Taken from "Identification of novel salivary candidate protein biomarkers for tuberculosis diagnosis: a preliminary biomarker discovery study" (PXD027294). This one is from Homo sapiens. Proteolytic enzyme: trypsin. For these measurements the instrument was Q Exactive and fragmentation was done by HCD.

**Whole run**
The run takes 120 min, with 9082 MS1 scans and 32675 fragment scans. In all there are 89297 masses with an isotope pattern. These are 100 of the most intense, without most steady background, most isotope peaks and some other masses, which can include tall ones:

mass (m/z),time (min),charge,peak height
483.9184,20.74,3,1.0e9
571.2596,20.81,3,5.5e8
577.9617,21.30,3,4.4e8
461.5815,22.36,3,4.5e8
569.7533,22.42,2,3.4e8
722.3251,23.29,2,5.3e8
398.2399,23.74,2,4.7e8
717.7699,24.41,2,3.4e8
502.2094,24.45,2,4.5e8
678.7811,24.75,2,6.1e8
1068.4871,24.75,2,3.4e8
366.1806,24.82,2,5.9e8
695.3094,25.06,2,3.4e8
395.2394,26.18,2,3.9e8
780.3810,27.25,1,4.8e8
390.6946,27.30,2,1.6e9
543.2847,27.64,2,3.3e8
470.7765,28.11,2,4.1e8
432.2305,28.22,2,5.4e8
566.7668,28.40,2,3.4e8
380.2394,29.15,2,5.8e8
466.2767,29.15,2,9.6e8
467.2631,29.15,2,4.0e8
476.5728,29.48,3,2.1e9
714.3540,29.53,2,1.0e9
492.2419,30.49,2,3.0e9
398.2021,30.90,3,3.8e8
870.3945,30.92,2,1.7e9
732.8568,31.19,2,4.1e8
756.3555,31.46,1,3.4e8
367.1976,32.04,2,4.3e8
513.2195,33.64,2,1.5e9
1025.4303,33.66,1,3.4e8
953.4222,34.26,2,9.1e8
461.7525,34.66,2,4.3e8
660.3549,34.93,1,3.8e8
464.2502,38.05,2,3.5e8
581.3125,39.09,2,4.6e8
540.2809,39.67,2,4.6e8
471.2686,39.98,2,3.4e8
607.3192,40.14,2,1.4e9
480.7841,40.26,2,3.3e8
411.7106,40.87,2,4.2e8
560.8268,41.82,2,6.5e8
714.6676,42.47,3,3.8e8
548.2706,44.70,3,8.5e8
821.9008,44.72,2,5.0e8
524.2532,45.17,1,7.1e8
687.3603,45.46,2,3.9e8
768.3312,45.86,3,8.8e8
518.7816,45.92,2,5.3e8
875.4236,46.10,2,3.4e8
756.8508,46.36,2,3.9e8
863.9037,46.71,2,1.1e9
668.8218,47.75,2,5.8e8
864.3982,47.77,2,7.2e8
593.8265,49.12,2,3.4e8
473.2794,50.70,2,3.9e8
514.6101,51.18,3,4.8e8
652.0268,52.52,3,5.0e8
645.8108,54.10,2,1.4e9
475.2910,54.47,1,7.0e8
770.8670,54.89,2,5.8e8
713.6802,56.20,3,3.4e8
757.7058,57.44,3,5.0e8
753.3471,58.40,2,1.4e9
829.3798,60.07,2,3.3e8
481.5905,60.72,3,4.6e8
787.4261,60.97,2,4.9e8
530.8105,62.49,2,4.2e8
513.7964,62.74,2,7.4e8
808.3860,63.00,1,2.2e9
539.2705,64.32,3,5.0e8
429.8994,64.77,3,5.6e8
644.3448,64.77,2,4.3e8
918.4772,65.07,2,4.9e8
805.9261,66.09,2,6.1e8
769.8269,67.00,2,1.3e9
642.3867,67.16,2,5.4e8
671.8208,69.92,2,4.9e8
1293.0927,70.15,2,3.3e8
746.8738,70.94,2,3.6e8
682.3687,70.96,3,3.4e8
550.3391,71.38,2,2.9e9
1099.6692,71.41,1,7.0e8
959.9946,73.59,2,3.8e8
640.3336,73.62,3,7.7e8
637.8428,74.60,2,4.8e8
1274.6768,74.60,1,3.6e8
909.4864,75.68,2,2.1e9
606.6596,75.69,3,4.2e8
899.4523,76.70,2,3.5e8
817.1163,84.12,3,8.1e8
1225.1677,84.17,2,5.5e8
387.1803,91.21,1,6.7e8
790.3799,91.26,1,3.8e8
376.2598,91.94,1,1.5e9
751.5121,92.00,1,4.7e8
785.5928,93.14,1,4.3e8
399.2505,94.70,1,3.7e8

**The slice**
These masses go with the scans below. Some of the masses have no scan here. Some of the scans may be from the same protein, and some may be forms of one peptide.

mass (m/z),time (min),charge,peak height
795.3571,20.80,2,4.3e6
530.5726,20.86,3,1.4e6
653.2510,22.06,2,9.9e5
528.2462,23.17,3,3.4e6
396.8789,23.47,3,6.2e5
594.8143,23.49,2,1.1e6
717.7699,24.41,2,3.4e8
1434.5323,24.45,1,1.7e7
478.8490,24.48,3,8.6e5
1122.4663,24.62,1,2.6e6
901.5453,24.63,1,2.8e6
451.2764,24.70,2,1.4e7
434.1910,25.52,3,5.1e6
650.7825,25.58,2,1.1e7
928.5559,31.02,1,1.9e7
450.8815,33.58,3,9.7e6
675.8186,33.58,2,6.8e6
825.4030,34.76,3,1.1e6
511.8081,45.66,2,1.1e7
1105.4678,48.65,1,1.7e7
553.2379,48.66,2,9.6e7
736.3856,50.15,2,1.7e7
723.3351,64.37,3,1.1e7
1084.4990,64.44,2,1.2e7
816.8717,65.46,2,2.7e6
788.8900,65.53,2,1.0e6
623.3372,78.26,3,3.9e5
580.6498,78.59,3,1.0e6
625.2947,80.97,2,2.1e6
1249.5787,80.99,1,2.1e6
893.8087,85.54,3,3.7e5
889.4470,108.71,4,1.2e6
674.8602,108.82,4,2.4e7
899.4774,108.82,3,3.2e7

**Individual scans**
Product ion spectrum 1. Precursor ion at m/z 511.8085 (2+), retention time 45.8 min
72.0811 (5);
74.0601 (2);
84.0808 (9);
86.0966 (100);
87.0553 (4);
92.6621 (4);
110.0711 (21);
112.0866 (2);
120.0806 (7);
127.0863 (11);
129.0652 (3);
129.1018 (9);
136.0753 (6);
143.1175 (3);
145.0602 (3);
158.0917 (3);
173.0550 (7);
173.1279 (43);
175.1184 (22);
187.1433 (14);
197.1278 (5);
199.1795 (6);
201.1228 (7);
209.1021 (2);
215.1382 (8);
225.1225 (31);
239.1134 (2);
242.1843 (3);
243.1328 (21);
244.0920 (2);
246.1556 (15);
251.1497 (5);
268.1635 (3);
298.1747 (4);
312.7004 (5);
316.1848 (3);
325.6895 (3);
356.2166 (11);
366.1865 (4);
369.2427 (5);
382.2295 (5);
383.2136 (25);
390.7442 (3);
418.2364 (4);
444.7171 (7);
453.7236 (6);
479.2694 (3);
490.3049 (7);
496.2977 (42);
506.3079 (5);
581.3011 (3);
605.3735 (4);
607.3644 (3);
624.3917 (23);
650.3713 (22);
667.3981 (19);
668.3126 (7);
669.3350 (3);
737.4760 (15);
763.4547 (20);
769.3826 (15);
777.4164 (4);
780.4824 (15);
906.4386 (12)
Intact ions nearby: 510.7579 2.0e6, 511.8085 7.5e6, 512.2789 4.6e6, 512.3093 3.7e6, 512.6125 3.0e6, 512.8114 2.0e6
Interpreted peaks: none
Putative peptide: unidentified

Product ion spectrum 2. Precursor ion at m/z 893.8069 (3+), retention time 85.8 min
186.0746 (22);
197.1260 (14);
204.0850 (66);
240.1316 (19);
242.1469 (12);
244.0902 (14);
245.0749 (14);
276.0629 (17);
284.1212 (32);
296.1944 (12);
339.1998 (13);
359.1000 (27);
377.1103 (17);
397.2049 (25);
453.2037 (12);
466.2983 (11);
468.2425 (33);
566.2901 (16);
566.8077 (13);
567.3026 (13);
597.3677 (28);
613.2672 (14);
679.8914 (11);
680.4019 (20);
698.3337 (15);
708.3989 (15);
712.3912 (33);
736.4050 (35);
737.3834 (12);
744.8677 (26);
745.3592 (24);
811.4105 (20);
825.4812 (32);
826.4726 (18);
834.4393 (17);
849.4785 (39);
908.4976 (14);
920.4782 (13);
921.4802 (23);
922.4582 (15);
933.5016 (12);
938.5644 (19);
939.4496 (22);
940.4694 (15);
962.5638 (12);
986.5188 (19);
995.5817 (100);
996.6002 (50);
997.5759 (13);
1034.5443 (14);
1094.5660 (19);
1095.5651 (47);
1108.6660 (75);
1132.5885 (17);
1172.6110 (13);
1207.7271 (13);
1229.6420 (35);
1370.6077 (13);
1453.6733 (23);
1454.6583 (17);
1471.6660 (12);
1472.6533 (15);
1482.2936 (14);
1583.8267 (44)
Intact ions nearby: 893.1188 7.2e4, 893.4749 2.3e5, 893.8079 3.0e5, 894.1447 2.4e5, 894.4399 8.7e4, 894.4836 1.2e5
Interpreted peaks:
597.37  y_5
712.39  y_6
825.48  y_7
938.56  y_8
995.58  y_9
1108.67  y_10
1207.73  y_11
1583.83  y_14
940.47  b_8
1472.65  b_13
240.13  b_2-H2O
339.20  b_3-H2O
468.24  b_4-H2O
698.33  b_6-H2O
811.41  b_7-H2O
922.46  b_8-H2O
1454.66  b_13-H2O
359.10  int(C[Carbamidomethyl]DT-H2O)
377.11  int(C[Carbamidomethyl]DT)
453.20  int(LDSH)
Putative peptide: EKVETELQ[Ammonia-loss]GVC[Carbamidomethyl]DTVLGLLDSHLIK
Probability: 0.40
Other possibilities: something else (0.60)
From: 14-3-3 protein sigma (SFN, P31947), if the peptide is right

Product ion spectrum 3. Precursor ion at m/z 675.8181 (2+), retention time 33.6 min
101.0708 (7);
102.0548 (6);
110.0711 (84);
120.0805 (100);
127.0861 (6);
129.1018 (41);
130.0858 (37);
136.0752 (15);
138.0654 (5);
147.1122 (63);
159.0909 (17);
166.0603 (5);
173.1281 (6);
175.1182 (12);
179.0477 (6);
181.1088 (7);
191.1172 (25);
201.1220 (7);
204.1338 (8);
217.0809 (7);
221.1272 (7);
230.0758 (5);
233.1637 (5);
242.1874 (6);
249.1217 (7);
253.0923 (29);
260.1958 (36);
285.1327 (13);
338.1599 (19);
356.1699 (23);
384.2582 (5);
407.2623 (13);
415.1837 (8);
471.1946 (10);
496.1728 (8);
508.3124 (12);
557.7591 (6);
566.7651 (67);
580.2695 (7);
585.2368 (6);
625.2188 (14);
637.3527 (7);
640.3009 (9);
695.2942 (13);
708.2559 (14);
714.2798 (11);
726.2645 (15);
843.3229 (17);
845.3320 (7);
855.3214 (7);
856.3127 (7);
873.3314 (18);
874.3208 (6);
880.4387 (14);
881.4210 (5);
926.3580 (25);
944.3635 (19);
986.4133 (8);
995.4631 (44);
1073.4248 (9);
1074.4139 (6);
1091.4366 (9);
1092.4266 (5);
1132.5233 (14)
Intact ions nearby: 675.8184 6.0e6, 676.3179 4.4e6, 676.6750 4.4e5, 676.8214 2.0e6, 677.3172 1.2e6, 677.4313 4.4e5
Interpreted peaks:
147.11  y_1
260.20  y_2
407.26  y_3
508.31  y_4
637.35  y_5
880.44  y_7
995.46  y_8
1132.52  y_9
566.77  y_9++
640.30  y_10++
356.17  b_3
471.19  b_4
585.24  b_5
714.28  b_6
843.32  b_7
944.36  b_8
1091.44  b_9
129.10  y_1-H2O
130.09  y_1-NH3
242.19  y_2-H2O
557.76  y_9-H2O++
338.16  b_3-H2O
926.36  b_8-H2O
1073.42  b_9-H2O
1074.41  b_9-NH3
191.12  a_2
221.13  int(TF-CO)
230.08  int(DN)
249.12  int(TF)
253.09  int(HD)
285.13  int(FH)
496.17  int(HDNE)
102.05  imm. E
110.07  imm. H
120.08  imm. F
Putative peptide: AFHDNEETFLK
Probability: 0.99
From: Albumin (ALB, P02768)

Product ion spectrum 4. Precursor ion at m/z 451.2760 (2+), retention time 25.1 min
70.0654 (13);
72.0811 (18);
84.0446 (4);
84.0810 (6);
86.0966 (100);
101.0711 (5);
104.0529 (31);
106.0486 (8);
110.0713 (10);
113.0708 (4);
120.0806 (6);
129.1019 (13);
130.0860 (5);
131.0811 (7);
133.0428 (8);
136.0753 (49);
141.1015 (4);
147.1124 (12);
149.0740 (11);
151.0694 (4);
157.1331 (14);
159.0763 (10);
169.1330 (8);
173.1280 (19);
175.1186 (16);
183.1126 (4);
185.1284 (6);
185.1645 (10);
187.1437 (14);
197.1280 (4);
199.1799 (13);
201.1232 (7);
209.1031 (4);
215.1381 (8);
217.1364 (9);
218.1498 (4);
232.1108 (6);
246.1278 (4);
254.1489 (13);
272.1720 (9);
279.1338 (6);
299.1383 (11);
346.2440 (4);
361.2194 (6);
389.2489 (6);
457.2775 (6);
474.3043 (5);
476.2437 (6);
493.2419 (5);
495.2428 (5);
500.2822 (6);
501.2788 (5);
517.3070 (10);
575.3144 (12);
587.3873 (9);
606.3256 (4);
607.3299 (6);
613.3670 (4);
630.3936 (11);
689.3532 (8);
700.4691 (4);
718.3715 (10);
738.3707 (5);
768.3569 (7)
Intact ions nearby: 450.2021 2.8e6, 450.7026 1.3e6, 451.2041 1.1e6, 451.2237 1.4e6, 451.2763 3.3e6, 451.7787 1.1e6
Interpreted peaks:
147.11  y_1
218.15  y_2
389.25  y_3
517.31  y_4
630.39  y_5
159.08  b_2
129.10  y_1-H2O
130.09  y_1-NH3
201.12  y_2-NH3
500.28  y_4-NH3
613.37  y_5-NH3
254.15  b_3-H2O
131.08  a_2
84.04  imm. Q-NH3
84.08  imm. K-NH3
86.10  imm. L/I
101.07  imm. Q
Putative peptide: ASLIQK[Carbamyl]AK
Probability: 0.85
Other possibilities: something else (0.15)
From: 14-3-3 protein sigma (SFN, P31947)

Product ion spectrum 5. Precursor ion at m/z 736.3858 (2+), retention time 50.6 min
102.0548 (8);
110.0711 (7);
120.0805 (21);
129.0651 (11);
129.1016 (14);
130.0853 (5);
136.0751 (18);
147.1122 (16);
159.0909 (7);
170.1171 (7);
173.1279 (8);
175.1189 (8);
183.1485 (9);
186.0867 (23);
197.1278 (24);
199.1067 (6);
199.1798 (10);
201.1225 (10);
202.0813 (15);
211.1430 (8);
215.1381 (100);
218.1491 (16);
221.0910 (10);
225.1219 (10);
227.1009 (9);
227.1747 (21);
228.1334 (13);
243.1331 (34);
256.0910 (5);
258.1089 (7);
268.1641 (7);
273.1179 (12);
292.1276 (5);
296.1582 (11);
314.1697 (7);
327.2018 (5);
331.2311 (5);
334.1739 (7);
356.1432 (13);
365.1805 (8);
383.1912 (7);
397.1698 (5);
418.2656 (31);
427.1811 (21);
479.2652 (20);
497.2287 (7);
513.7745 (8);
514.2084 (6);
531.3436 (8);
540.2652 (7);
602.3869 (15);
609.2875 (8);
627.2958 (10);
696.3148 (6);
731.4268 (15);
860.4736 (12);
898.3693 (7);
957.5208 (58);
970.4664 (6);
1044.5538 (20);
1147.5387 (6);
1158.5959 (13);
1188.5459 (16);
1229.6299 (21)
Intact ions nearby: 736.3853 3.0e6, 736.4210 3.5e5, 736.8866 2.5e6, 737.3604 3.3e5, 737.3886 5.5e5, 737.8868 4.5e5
Interpreted peaks:
147.11  y_1
218.15  y_2
331.23  y_3
418.27  y_4
531.34  y_5
602.39  y_6
731.43  y_7
860.47  y_8
957.52  y_9
479.27  y_9++
1044.55  y_10
1158.60  y_11
1229.63  y_12
243.13  b_2
314.17  b_3
129.10  y_1-H2O
130.09  y_1-NH3
201.12  y_2-NH3
513.77  y_10-H2O++
225.12  b_2-H2O
296.16  b_3-H2O
497.23  b_5-H2O
102.05  a_1
215.14  a_2
186.09  int(AN)
199.11  int(PE-CO)
202.08  int(NS)
227.10  int(PE)
273.12  int(ANS)
356.14  int(PEE)
427.18  int(PEEA)
540.27  int(PEEAI)
627.30  int(PEEAIS)
Putative peptide: EIANSPEEAISLAK
Probability: 0.99
From: 14-3-3 protein sigma (SFN, P31947)

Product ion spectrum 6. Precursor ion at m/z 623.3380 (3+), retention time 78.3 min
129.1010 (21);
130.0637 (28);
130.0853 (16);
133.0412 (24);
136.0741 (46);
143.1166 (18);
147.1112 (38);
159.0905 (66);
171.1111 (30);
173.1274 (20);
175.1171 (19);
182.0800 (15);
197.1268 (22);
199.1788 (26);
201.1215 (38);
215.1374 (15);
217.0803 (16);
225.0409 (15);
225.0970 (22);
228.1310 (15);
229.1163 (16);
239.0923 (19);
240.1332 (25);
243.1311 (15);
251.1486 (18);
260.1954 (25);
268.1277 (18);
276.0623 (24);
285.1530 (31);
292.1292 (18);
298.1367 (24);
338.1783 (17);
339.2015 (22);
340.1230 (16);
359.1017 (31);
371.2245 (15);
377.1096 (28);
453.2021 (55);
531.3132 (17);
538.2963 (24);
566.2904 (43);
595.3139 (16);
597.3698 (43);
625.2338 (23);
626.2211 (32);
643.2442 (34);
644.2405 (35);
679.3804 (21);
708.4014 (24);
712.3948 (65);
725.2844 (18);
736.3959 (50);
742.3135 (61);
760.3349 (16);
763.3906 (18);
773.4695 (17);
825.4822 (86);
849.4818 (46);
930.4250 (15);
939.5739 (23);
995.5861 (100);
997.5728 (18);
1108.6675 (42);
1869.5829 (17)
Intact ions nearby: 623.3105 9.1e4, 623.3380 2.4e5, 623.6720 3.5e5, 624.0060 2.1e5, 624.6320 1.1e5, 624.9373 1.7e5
Interpreted peaks:
147.11  y_1
260.20  y_2
597.37  y_5
712.39  y_6
825.48  y_7
995.59  y_9
1108.67  y_10
285.15  b_3
760.33  b_7
930.43  b_9
129.10  y_1-H2O
130.09  y_1-NH3
268.13  b_3-NH3
643.24  b_6-H2O
644.24  b_6-NH3
742.31  b_7-H2O
338.18  int(SHL)
340.12  int(DSH)
359.10  int(C[Carbamidomethyl]DT-H2O)
371.22  int(TVLG)
377.11  int(C[Carbamidomethyl]DT)
133.04  imm. C(cam)
Putative peptide: QGVC[Carbamidomethyl]DTVLGLLDSHLIK
Probability: 0.99
From: 14-3-3 protein sigma (SFN, P31947)

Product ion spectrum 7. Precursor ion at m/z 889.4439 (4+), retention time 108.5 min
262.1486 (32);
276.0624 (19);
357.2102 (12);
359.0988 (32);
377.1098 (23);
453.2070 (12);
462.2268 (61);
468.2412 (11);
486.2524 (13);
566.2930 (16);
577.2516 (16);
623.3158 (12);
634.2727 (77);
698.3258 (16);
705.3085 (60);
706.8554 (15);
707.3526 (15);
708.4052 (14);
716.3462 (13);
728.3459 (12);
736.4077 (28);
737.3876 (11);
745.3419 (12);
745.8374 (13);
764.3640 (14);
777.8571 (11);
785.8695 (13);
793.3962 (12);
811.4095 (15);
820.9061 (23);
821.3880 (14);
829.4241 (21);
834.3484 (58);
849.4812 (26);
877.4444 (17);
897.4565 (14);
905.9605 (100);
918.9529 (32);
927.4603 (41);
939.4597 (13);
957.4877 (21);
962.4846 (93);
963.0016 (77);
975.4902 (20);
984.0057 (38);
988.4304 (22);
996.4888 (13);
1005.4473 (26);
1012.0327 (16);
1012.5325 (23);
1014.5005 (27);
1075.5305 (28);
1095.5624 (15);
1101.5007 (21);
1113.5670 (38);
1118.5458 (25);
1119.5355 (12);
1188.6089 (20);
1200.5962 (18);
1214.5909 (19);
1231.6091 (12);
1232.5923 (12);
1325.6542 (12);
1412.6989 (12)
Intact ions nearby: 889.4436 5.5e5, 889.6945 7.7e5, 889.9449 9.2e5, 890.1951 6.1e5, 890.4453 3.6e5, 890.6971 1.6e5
Interpreted peaks: none
Putative peptide: no confident match

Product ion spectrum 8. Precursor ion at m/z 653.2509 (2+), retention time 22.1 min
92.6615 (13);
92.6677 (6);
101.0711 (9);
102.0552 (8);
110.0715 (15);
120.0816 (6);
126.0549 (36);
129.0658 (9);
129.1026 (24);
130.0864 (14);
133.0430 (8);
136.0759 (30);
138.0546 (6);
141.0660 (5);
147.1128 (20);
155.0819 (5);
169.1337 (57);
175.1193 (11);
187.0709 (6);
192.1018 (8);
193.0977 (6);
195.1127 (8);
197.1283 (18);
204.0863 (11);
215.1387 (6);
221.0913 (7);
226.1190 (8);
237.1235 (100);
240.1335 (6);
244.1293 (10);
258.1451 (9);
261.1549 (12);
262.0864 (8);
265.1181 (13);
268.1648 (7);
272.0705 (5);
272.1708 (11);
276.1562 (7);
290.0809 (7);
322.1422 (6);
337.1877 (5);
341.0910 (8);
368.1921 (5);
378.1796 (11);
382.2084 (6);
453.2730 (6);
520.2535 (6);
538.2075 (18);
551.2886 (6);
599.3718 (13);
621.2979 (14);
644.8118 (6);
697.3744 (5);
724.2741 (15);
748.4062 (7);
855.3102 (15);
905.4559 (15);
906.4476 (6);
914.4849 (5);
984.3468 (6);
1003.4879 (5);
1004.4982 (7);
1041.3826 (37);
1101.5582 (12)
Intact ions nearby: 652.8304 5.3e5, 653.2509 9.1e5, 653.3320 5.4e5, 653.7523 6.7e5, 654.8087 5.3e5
Interpreted peaks:
147.11  y_1
378.18  y_3
538.21  y_4
724.27  y_6
855.31  y_7
984.35  y_8
1041.38  y_9
265.12  b_2
322.14  b_3
129.10  y_1-H2O
130.09  y_1-NH3
237.12  a_2
102.06  imm. E
133.04  imm. C(cam)
136.08  imm. Y
Putative peptide: TYGEMADC[Carbamidomethyl]C[Carbamidomethyl]AK
Probability: 0.99
From: Albumin (ALB, P02768)

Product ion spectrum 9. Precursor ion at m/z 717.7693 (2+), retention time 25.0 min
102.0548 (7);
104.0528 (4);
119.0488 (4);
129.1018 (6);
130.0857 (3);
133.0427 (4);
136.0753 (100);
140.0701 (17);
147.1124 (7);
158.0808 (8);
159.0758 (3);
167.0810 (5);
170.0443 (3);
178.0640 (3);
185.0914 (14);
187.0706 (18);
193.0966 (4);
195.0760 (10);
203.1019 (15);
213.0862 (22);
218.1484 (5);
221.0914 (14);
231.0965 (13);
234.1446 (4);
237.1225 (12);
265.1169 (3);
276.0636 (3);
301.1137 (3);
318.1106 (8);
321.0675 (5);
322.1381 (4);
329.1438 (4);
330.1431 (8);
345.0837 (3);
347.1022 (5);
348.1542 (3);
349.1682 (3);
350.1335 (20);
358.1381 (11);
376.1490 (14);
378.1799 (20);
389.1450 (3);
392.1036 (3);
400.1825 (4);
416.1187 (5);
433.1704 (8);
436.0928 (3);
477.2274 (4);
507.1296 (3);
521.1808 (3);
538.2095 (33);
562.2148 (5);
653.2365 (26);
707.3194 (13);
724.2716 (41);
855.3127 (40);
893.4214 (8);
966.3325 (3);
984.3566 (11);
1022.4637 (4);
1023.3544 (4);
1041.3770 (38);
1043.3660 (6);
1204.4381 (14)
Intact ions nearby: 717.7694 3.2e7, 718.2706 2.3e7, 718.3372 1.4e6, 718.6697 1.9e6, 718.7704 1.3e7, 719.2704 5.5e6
Compared with scan 8, this peptide measures about 129.04 Da heavier. Recurring here: scan 8's y_1, y_3, y_4, y_6, y_7, y_8 and y_9.
Interpreted peaks:
147.11  y_1
218.15  y_2
378.18  y_3
538.21  y_4
653.24  y_5
724.27  y_6
855.31  y_7
984.36  y_8
1041.38  y_9
1204.44  y_10
231.10  b_2
129.10  y_1-H2O
130.09  y_1-NH3
521.18  y_4-NH3
213.09  b_2-H2O
376.15  b_3-H2O
433.17  b_4-H2O
562.21  b_5-H2O
102.05  a_1
203.10  a_2
159.08  int(GE-CO)
187.07  int(GE)
193.10  int(YG-CO)
221.09  int(YG)
237.12  int(TY-CO)
265.12  int(TY)
276.06  int(DC[Carbamidomethyl])
318.11  int(GEM)
321.07  int(C[Carbamidomethyl]C[Carbamidomethyl])
322.14  int(TYG)
347.10  int(ADC[Carbamidomethyl])
350.13  int(YGE)
389.15  int(GEMA)
392.10  int(C[Carbamidomethyl]C[Carbamidomethyl]A)
436.09  int(DC[Carbamidomethyl]C[Carbamidomethyl])
507.13  int(ADC[Carbamidomethyl]C[Carbamidomethyl])
104.05  imm. M
133.04  imm. C(cam)
136.08  imm. Y
Putative peptide: ETYGEMADC[Carbamidomethyl]C[Carbamidomethyl]AK
Probability: 0.99
From: Albumin (ALB, P02768)

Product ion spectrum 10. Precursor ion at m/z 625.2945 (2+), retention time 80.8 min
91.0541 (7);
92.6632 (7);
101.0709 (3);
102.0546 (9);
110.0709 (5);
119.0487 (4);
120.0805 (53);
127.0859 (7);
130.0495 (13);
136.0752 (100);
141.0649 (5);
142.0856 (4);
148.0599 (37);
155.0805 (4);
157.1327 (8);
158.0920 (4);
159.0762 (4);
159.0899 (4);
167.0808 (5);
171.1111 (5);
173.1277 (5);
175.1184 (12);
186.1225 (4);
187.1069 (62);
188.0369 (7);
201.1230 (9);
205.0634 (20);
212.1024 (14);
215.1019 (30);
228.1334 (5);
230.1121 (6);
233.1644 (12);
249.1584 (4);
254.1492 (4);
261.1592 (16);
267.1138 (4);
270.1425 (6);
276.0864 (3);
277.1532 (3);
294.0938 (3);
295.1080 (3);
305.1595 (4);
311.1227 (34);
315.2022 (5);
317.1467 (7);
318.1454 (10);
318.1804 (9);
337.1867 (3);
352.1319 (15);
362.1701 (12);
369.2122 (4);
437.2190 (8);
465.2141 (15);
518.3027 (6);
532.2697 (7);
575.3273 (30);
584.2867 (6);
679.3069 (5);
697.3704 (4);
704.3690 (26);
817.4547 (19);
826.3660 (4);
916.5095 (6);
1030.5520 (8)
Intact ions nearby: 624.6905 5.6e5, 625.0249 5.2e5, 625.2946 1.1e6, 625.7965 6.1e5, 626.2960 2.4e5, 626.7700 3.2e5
Interpreted peaks:
148.06  y_1
311.12  y_2
215.10  b_2
362.17  b_3
532.27  b_5
679.31  b_6
130.05  y_1-H2O
187.11  a_2
171.11  int(LG)
205.06  int(GM[Oxidation])
233.16  int(FL-CO)
249.16  int(LY-CO)
261.16  int(FL)
267.11  int(M[Oxidation]F-CO)
277.15  int(LY)
295.11  int(M[Oxidation]F)
318.15  int(LGM[Oxidation])
318.18  int(FLG)
352.13  int(GM[Oxidation]F)
465.21  int(FLGM[Oxidation])
102.05  imm. E
120.08  imm. F
136.08  imm. Y
Putative peptide: DVFLGM[Oxidation]FLYE
Probability: 0.99
From: Albumin (ALB, P02768)

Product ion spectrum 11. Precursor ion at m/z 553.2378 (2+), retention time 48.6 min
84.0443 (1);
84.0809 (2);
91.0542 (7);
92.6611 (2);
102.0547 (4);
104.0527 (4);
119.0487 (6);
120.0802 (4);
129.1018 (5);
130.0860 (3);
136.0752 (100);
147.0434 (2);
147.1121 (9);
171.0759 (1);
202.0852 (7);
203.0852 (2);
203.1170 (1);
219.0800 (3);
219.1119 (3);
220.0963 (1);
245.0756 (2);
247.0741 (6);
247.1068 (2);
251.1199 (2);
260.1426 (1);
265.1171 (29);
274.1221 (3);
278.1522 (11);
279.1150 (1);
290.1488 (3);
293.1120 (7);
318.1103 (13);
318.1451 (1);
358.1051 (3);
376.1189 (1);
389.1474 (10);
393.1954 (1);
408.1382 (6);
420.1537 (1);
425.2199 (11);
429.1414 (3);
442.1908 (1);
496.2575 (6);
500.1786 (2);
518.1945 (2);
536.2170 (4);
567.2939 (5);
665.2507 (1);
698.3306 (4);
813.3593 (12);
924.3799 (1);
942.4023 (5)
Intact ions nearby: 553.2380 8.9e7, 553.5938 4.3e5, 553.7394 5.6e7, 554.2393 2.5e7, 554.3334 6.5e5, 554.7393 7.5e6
Interpreted peaks:
147.11  y_1
278.15  y_2
425.22  y_3
496.26  y_4
567.29  y_5
698.33  y_6
813.36  y_7
942.40  y_8
293.11  b_2
408.14  b_3
129.10  y_1-H2O
130.09  y_1-NH3
260.14  y_2-H2O
265.12  a_2
203.09  int(MA)
219.08  int(DM-CO)
219.11  int(AF)
245.08  int(ED)
247.07  int(DM)
251.12  int(FM-CO)
274.12  int(MAA)
279.12  int(FM)
290.15  int(AAF)
318.11  int(DMA)
358.11  int(EDM-H2O)
376.12  int(EDM)
389.15  int(DMAA)
84.04  imm. E-H2O
84.08  imm. K-NH3
102.05  imm. E
104.05  imm. M
120.08  imm. F
136.08  imm. Y
Putative peptide: YEDMAAFMK
Probability: 0.99
From: 14-3-3 protein sigma (SFN, P31947)

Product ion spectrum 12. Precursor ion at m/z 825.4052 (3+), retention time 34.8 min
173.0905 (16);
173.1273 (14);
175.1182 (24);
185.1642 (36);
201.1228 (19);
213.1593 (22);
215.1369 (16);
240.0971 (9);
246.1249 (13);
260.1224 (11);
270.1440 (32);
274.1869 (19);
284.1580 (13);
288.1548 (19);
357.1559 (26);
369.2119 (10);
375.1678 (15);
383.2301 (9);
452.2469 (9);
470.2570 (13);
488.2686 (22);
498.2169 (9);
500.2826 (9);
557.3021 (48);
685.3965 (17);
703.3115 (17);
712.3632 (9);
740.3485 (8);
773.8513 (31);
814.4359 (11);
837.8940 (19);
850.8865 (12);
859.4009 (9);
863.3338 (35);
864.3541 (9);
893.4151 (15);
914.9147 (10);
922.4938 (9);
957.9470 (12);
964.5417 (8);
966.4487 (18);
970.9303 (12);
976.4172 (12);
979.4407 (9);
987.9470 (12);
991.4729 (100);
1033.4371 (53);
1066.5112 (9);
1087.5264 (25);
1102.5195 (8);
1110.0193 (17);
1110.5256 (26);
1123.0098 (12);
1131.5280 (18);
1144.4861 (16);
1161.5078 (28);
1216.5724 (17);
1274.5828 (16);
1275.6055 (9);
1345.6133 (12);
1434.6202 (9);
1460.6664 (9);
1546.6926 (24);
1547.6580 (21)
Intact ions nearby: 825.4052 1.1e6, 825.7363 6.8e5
Interpreted peaks: none
Putative peptide: unassigned

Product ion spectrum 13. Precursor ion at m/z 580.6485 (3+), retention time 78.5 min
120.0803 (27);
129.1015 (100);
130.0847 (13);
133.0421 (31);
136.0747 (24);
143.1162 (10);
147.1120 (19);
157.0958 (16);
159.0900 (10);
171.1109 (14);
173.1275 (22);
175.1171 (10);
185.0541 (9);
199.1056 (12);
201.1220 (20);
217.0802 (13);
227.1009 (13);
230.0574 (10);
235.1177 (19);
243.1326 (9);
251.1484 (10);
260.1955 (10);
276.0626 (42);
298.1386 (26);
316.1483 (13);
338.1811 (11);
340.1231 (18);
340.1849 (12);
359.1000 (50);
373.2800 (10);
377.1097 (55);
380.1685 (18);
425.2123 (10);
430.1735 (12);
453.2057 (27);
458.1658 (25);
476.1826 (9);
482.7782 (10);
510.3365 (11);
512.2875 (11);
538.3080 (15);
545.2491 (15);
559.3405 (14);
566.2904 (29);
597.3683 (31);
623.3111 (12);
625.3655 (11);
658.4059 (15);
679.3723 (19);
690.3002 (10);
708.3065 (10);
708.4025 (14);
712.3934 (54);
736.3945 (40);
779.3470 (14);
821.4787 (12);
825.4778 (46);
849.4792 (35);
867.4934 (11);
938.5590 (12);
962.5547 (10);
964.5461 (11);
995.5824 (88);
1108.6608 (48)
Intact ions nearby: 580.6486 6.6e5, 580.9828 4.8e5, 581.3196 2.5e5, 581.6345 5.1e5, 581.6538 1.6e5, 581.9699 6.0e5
Against scan 6, this peptide measures about 128.07 Da lighter. Recurring here: scan 6's y_1, y_2, y_5, y_6, y_7, y_9 and y_10.
Interpreted peaks:
147.11  y_1
260.20  y_2
373.28  y_3
510.34  y_4
597.37  y_5
712.39  y_6
825.48  y_7
938.56  y_8
995.58  y_9
1108.66  y_10
157.10  b_2
130.08  y_1-NH3
129.10  a_2
298.14  int(DTV-H2O)
316.15  int(DTV)
338.18  int(SHL)
340.12  int(DSH)
359.10  int(C[Carbamidomethyl]DT-H2O)
377.11  int(C[Carbamidomethyl]DT)
453.21  int(LDSH)
133.04  imm. C(cam)
Putative peptide: GVC[Carbamidomethyl]DTVLGLLDSHLIK
Probability: 0.99
From: 14-3-3 protein sigma (SFN, P31947)

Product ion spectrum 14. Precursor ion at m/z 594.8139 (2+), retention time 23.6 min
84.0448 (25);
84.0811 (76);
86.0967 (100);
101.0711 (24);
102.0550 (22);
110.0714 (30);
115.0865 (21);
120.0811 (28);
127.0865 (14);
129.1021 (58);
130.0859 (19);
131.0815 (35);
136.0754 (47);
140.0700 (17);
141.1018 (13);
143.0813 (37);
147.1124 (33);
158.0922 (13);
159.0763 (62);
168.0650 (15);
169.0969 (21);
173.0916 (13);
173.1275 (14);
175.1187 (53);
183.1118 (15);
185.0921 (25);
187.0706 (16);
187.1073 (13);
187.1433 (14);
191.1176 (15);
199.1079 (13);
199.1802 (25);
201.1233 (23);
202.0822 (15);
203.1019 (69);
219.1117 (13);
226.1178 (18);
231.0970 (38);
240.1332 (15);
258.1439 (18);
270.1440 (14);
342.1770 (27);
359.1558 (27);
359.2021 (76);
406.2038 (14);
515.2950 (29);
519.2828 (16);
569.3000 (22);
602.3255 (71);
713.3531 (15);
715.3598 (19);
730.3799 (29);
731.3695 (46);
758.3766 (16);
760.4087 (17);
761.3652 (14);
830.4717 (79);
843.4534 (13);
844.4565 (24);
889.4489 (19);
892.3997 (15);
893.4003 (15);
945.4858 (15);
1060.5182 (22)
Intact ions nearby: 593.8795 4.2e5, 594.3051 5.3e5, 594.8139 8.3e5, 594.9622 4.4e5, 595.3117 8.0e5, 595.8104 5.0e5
Interpreted peaks:
175.12  y_1
406.20  y_4
519.28  y_5
830.47  y_8
1060.52  y_10
359.16  b_3
158.09  y_1-NH3
226.12  b_2-H2O
84.08  imm. K-NH3
86.10  imm. L/I
Putative peptide: KDDPTLLSSGR
Probability: 0.99
From: Protein-L-isoaspartate(D-aspartate) O-methyltransferase (PCMT1, P22061)

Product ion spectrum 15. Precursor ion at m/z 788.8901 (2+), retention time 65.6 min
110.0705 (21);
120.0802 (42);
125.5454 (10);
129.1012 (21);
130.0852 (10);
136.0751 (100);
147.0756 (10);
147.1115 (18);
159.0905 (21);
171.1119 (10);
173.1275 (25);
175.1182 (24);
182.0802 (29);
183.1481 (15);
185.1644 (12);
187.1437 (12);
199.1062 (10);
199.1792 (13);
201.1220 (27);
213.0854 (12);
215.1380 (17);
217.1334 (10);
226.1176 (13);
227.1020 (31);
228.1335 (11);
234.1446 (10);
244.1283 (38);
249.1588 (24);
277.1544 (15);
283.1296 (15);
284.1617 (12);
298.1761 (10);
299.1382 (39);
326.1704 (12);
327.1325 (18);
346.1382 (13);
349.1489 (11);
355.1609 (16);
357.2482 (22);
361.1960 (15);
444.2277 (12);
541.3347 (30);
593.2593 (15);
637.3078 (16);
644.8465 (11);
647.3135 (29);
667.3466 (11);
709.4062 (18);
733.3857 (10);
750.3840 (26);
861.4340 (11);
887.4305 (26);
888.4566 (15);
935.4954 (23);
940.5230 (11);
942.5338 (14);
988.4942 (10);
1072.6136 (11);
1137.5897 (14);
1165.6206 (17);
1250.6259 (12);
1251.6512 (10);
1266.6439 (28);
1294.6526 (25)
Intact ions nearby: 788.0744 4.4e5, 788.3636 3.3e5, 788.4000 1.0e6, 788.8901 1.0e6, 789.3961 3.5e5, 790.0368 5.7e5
Interpreted peaks:
182.08  y_1
283.13  y_2
1250.63  y_10
327.13  b_2
709.41  b_5
935.50  b_7
1165.62  b_9
1294.65  b_10
299.14  a_2
326.17  int(PEV)
136.08  imm. Y
Putative peptide: YYILRPEVMETY
Probability: 0.99
From: Mannosyl-oligosaccharide 1,2-alpha-mannosidase IA (MAN1A1, P33908)

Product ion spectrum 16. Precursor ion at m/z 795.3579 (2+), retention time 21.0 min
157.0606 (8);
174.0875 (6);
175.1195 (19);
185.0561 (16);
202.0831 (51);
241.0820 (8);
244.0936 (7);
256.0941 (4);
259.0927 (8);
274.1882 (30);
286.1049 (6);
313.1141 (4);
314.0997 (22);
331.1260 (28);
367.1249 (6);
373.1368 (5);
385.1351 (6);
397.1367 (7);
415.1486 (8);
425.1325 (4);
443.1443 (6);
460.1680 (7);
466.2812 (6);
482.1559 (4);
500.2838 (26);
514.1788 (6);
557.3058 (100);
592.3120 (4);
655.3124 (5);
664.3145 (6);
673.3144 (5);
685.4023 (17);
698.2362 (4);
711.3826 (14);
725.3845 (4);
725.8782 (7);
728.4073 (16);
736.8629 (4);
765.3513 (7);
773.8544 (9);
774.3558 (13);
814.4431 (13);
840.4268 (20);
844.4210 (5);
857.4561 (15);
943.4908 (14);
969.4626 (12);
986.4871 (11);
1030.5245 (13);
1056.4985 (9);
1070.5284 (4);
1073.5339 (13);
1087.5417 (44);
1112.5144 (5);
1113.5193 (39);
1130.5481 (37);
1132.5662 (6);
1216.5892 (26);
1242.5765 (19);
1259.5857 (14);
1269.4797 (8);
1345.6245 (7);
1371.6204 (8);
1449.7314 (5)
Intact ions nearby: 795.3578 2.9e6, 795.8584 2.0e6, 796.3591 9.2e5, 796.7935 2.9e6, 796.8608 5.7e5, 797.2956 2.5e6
Interpreted peaks:
175.12  y_1
274.19  y_2
500.28  y_4
557.31  y_5
728.41  y_6
857.46  y_7
986.49  y_8
1073.53  y_9
1130.55  y_10
1259.59  y_11
202.08  b_2
331.13  b_3
460.17  b_4
711.38  y_6-NH3
840.43  y_7-NH3
969.46  y_8-NH3
1056.50  y_9-NH3
1113.52  y_10-NH3
185.06  b_2-NH3
313.11  b_3-H2O
314.10  b_3-NH3
443.14  b_4-NH3
174.09  a_2
241.08  int(EE-H2O)
244.09  int(NE)
259.09  int(EE)
373.14  int(NEE)
Putative peptide: SNEEGSEEK[Carbamyl]GPEVR
Probability: 0.90
From: 14-3-3 protein sigma (SFN, P31947)

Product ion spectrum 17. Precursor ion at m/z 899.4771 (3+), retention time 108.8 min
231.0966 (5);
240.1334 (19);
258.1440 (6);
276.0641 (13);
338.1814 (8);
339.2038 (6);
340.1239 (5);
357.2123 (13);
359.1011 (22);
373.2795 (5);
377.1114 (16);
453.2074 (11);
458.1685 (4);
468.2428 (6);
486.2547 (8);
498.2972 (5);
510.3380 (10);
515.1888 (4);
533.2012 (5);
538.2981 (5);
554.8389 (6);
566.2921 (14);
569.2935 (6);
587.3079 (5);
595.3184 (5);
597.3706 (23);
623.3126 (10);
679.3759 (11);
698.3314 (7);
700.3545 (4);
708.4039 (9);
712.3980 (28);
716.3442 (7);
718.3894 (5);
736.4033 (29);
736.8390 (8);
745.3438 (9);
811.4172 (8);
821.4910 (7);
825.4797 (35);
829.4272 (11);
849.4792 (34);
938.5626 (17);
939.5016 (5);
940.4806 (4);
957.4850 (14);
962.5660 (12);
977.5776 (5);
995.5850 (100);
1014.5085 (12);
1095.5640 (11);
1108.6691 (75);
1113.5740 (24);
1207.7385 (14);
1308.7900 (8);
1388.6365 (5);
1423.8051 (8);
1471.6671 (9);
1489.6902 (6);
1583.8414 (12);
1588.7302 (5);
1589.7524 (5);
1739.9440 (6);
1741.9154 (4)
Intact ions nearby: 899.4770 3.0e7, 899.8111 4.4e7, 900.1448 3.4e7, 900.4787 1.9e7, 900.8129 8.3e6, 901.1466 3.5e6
Relative to scan 6, the neutral mass is about 828.42 Da heavier. The peaks in common include that scan's y_5, y_6, y_7, y_9 and y_10. Shifted by that mass: scan 6's b_3 to 1113.57 (b_10 here).
Interpreted peaks:
373.28  y_3
510.34  y_4
597.37  y_5
712.40  y_6
825.48  y_7
938.56  y_8
995.59  y_9
498.30  y_9++
1108.67  y_10
554.84  y_10++
1207.74  y_11
1308.79  y_12
1423.81  y_13
1583.84  y_14
1739.94  y_16
258.14  b_2
357.21  b_3
486.25  b_4
587.31  b_5
716.34  b_6
829.43  b_7
957.49  b_8
1014.51  b_9
1113.57  b_10
1388.64  b_12
1489.69  b_13
745.34  b_13++
977.58  y_9-H2O
240.13  b_2-H2O
339.20  b_3-H2O
468.24  b_4-H2O
569.29  b_5-H2O
698.33  b_6-H2O
811.42  b_7-H2O
1095.56  b_10-H2O
1471.67  b_13-H2O
231.10  int(ET)
276.06  int(C[Carbamidomethyl]D)
338.18  int(SHL)
340.12  int(DSH)
359.10  int(C[Carbamidomethyl]DT-H2O)
377.11  int(C[Carbamidomethyl]DT)
453.21  int(LDSH)
Putative peptide: EKVETELQGVC[Carbamidomethyl]DTVLGLLDSHLIK
Probability: 0.99
From: 14-3-3 protein sigma (SFN, P31947)

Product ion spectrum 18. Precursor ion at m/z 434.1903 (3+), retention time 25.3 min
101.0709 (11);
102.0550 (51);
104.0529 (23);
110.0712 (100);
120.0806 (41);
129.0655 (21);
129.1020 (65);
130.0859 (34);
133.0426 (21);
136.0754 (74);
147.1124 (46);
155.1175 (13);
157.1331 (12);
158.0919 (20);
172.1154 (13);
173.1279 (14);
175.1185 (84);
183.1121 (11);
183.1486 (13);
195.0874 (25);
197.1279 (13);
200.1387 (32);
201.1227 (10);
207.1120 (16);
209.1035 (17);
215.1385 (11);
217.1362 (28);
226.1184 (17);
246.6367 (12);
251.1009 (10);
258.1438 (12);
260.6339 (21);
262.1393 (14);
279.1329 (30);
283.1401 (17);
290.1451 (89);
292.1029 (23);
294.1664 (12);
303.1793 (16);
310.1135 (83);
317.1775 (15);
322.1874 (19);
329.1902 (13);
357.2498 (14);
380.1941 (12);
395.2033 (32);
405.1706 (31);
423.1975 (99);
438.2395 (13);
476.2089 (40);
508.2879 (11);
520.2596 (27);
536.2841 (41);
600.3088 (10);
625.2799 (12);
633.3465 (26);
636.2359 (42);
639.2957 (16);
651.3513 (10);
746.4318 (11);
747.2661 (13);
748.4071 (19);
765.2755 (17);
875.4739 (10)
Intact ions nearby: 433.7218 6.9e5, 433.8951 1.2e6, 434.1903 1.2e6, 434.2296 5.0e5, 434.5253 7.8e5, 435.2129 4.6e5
Interpreted peaks:
175.12  y_1
290.15  y_2
405.17  y_3
476.21  y_4
636.24  y_5
765.28  y_6
195.09  b_2
310.11  b_3
423.20  b_4
536.28  b_5
158.09  y_1-NH3
747.27  y_6-H2O
292.10  b_3-H2O
395.20  a_4
508.29  a_5
102.06  imm. E
110.07  imm. H
133.04  imm. C(cam)
Putative peptide: HGDLLEC[Carbamidomethyl]ADDR
Probability: 0.99
From: Albumin (ALB, P02768)

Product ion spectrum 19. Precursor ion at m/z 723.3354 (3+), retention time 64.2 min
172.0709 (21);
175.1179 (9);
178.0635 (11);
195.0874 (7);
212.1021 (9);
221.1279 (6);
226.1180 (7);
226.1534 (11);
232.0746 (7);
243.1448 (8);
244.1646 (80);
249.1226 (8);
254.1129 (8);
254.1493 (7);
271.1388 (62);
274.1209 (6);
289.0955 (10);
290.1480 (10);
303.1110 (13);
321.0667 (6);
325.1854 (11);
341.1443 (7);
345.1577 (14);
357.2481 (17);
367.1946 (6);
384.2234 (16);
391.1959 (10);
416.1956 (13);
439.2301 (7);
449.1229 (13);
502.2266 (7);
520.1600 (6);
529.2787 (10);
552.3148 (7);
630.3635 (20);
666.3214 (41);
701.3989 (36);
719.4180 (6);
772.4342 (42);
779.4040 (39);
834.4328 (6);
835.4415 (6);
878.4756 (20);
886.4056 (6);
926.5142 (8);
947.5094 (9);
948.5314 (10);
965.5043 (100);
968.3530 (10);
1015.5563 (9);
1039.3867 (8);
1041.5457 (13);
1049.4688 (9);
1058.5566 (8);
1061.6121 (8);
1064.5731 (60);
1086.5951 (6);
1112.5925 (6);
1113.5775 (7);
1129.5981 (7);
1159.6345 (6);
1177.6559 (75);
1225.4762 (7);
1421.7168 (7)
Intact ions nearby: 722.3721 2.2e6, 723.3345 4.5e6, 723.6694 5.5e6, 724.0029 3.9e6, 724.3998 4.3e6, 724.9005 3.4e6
Interpreted peaks:
244.16  y_2
357.25  y_3
630.36  y_5
701.40  y_6
772.43  y_7
1058.56  y_9
1129.60  y_10
290.15  b_3
391.20  b_4
968.35  b_8
1039.39  b_9
226.15  y_2-H2O
926.51  y_8-NH3
1041.55  y_9-NH3
502.23  b_5-H2O
271.14  int(QAA)
303.11  int(AAC[Carbamidomethyl])
345.16  int(AC[Carbamidomethyl]L)
416.20  int(AAC[Carbamidomethyl]L)
449.12  int(C[Carbamidomethyl]C[Carbamidomethyl]Q)
520.16  int(C[Carbamidomethyl]C[Carbamidomethyl]QA)
Putative peptide: AAFTEC[Carbamidomethyl]C[Carbamidomethyl]QAADK[Carbamyl]AAC[Carbamidomethyl]LLPK
Probability: 0.90
From: Albumin (ALB, P02768)

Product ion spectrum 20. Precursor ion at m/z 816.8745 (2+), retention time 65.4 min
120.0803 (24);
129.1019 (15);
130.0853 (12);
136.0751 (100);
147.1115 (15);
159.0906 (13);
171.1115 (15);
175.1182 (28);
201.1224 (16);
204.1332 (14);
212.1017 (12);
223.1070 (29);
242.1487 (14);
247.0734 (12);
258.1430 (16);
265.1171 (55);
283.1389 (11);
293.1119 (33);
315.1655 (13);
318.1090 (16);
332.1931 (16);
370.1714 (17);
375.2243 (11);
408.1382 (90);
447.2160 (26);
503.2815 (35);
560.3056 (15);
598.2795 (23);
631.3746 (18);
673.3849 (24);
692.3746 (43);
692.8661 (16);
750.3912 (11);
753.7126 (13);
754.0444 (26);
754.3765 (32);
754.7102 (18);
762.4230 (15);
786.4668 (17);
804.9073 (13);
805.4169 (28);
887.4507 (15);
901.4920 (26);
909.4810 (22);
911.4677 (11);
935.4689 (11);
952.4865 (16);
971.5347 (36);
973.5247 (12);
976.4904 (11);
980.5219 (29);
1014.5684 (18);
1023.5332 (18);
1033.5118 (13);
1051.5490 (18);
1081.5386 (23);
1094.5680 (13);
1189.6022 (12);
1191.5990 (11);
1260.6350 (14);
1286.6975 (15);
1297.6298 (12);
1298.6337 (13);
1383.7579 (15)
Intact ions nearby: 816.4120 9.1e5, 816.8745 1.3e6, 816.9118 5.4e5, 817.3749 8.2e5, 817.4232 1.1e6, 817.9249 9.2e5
Compared with scan 11, the neutral mass is about 527.27 Da heavier. Shared peaks include that scan's b_2, b_3 and y_1. Shifted by that mass: scan 11's y_2 to 805.42 (y_7 here), y_3 to 952.49 (y_8 here), y_4 to 1023.53 (y_9 here), y_5 to 1094.57 (y_10 here).
Interpreted peaks:
147.11  y_1
375.22  y_3
503.28  y_5
805.42  y_7
952.49  y_8
1023.53  y_9
1094.57  y_10
293.11  b_2
408.14  b_3
129.10  y_1-H2O
130.09  y_1-NH3
258.14  y_2-H2O
935.47  y_8-NH3
265.12  a_2
318.11  int(DMA)
120.08  imm. F
136.08  imm. Y
Putative peptide: YEDMAAFMK[Carbamyl]GAVEK
Probability: 0.65
Other possibilities: something else (0.35)
From: 14-3-3 protein sigma (SFN, P31947), if the peptide is right

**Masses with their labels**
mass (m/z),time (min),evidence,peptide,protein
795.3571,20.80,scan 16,SNEEGSEEK[Carbamyl]GPEVR,SFN
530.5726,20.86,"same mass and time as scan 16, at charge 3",SNEEGSEEK[Carbamyl]GPEVR,SFN
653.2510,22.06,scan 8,TYGEMADC[Carbamidomethyl]C[Carbamidomethyl]AK,ALB
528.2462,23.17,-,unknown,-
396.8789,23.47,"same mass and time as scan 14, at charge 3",KDDPTLLSSGR,PCMT1
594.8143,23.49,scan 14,KDDPTLLSSGR,PCMT1
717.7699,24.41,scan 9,ETYGEMADC[Carbamidomethyl]C[Carbamidomethyl]AK,ALB
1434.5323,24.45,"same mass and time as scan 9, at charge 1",ETYGEMADC[Carbamidomethyl]C[Carbamidomethyl]AK,ALB
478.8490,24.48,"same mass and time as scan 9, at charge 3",ETYGEMADC[Carbamidomethyl]C[Carbamidomethyl]AK,ALB
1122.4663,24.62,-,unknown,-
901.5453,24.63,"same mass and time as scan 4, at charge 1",ASLIQK[Carbamyl]AK,SFN
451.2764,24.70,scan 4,ASLIQK[Carbamyl]AK,SFN
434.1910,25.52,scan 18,HGDLLEC[Carbamidomethyl]ADDR,ALB
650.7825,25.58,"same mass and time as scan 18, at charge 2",HGDLLEC[Carbamidomethyl]ADDR,ALB
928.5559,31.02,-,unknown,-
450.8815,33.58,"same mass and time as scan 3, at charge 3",AFHDNEETFLK,ALB
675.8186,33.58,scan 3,AFHDNEETFLK,ALB
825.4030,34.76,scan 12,unknown,-
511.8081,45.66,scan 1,unknown,-
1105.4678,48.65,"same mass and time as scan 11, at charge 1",YEDMAAFMK,SFN
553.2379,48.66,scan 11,YEDMAAFMK,SFN
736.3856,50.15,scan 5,EIANSPEEAISLAK,SFN
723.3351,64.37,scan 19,AAFTEC[Carbamidomethyl]C[Carbamidomethyl]QAADK[Carbamyl]AAC[Carbamidomethyl]LLPK,ALB
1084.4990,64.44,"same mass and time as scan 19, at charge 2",AAFTEC[Carbamidomethyl]C[Carbamidomethyl]QAADK[Carbamyl]AAC[Carbamidomethyl]LLPK,ALB
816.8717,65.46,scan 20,YEDMAAFMK[Carbamyl]GAVEK (uncertain),"SFN, if the peptide is right"
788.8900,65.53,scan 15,YYILRPEVMETY,MAN1A1
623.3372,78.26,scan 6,QGVC[Carbamidomethyl]DTVLGLLDSHLIK,SFN
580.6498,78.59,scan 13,GVC[Carbamidomethyl]DTVLGLLDSHLIK,SFN
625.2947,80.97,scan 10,DVFLGM[Oxidation]FLYE,ALB
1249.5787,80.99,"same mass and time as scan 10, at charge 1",DVFLGM[Oxidation]FLYE,ALB
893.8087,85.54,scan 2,EKVETELQ[Ammonia-loss]GVC[Carbamidomethyl]DTVLGLLDSHLIK (only a guess),"SFN, if the peptide is right"
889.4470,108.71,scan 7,unknown,-
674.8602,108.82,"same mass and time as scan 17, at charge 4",EKVETELQGVC[Carbamidomethyl]DTVLGLLDSHLIK,SFN
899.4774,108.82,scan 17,EKVETELQGVC[Carbamidomethyl]DTVLGLLDSHLIK,SFN

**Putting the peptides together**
- Scans 3, 8, 9, 10, 18 and 19: 6 peptides of Albumin (ALB, P02768). These scans cover residues 106-117, 150-160, 187-205, 271-281 and 348-357 of its 609 residues.
- Scans 4, 5, 6, 11, 13, 16 and 17: 7 peptides of 14-3-3 protein sigma (SFN, P31947). These scans cover residues 4-11, 19-27, 69-82, 86-109 and 182-195 of its 248 residues. Scans 2 and 20 may belong here too.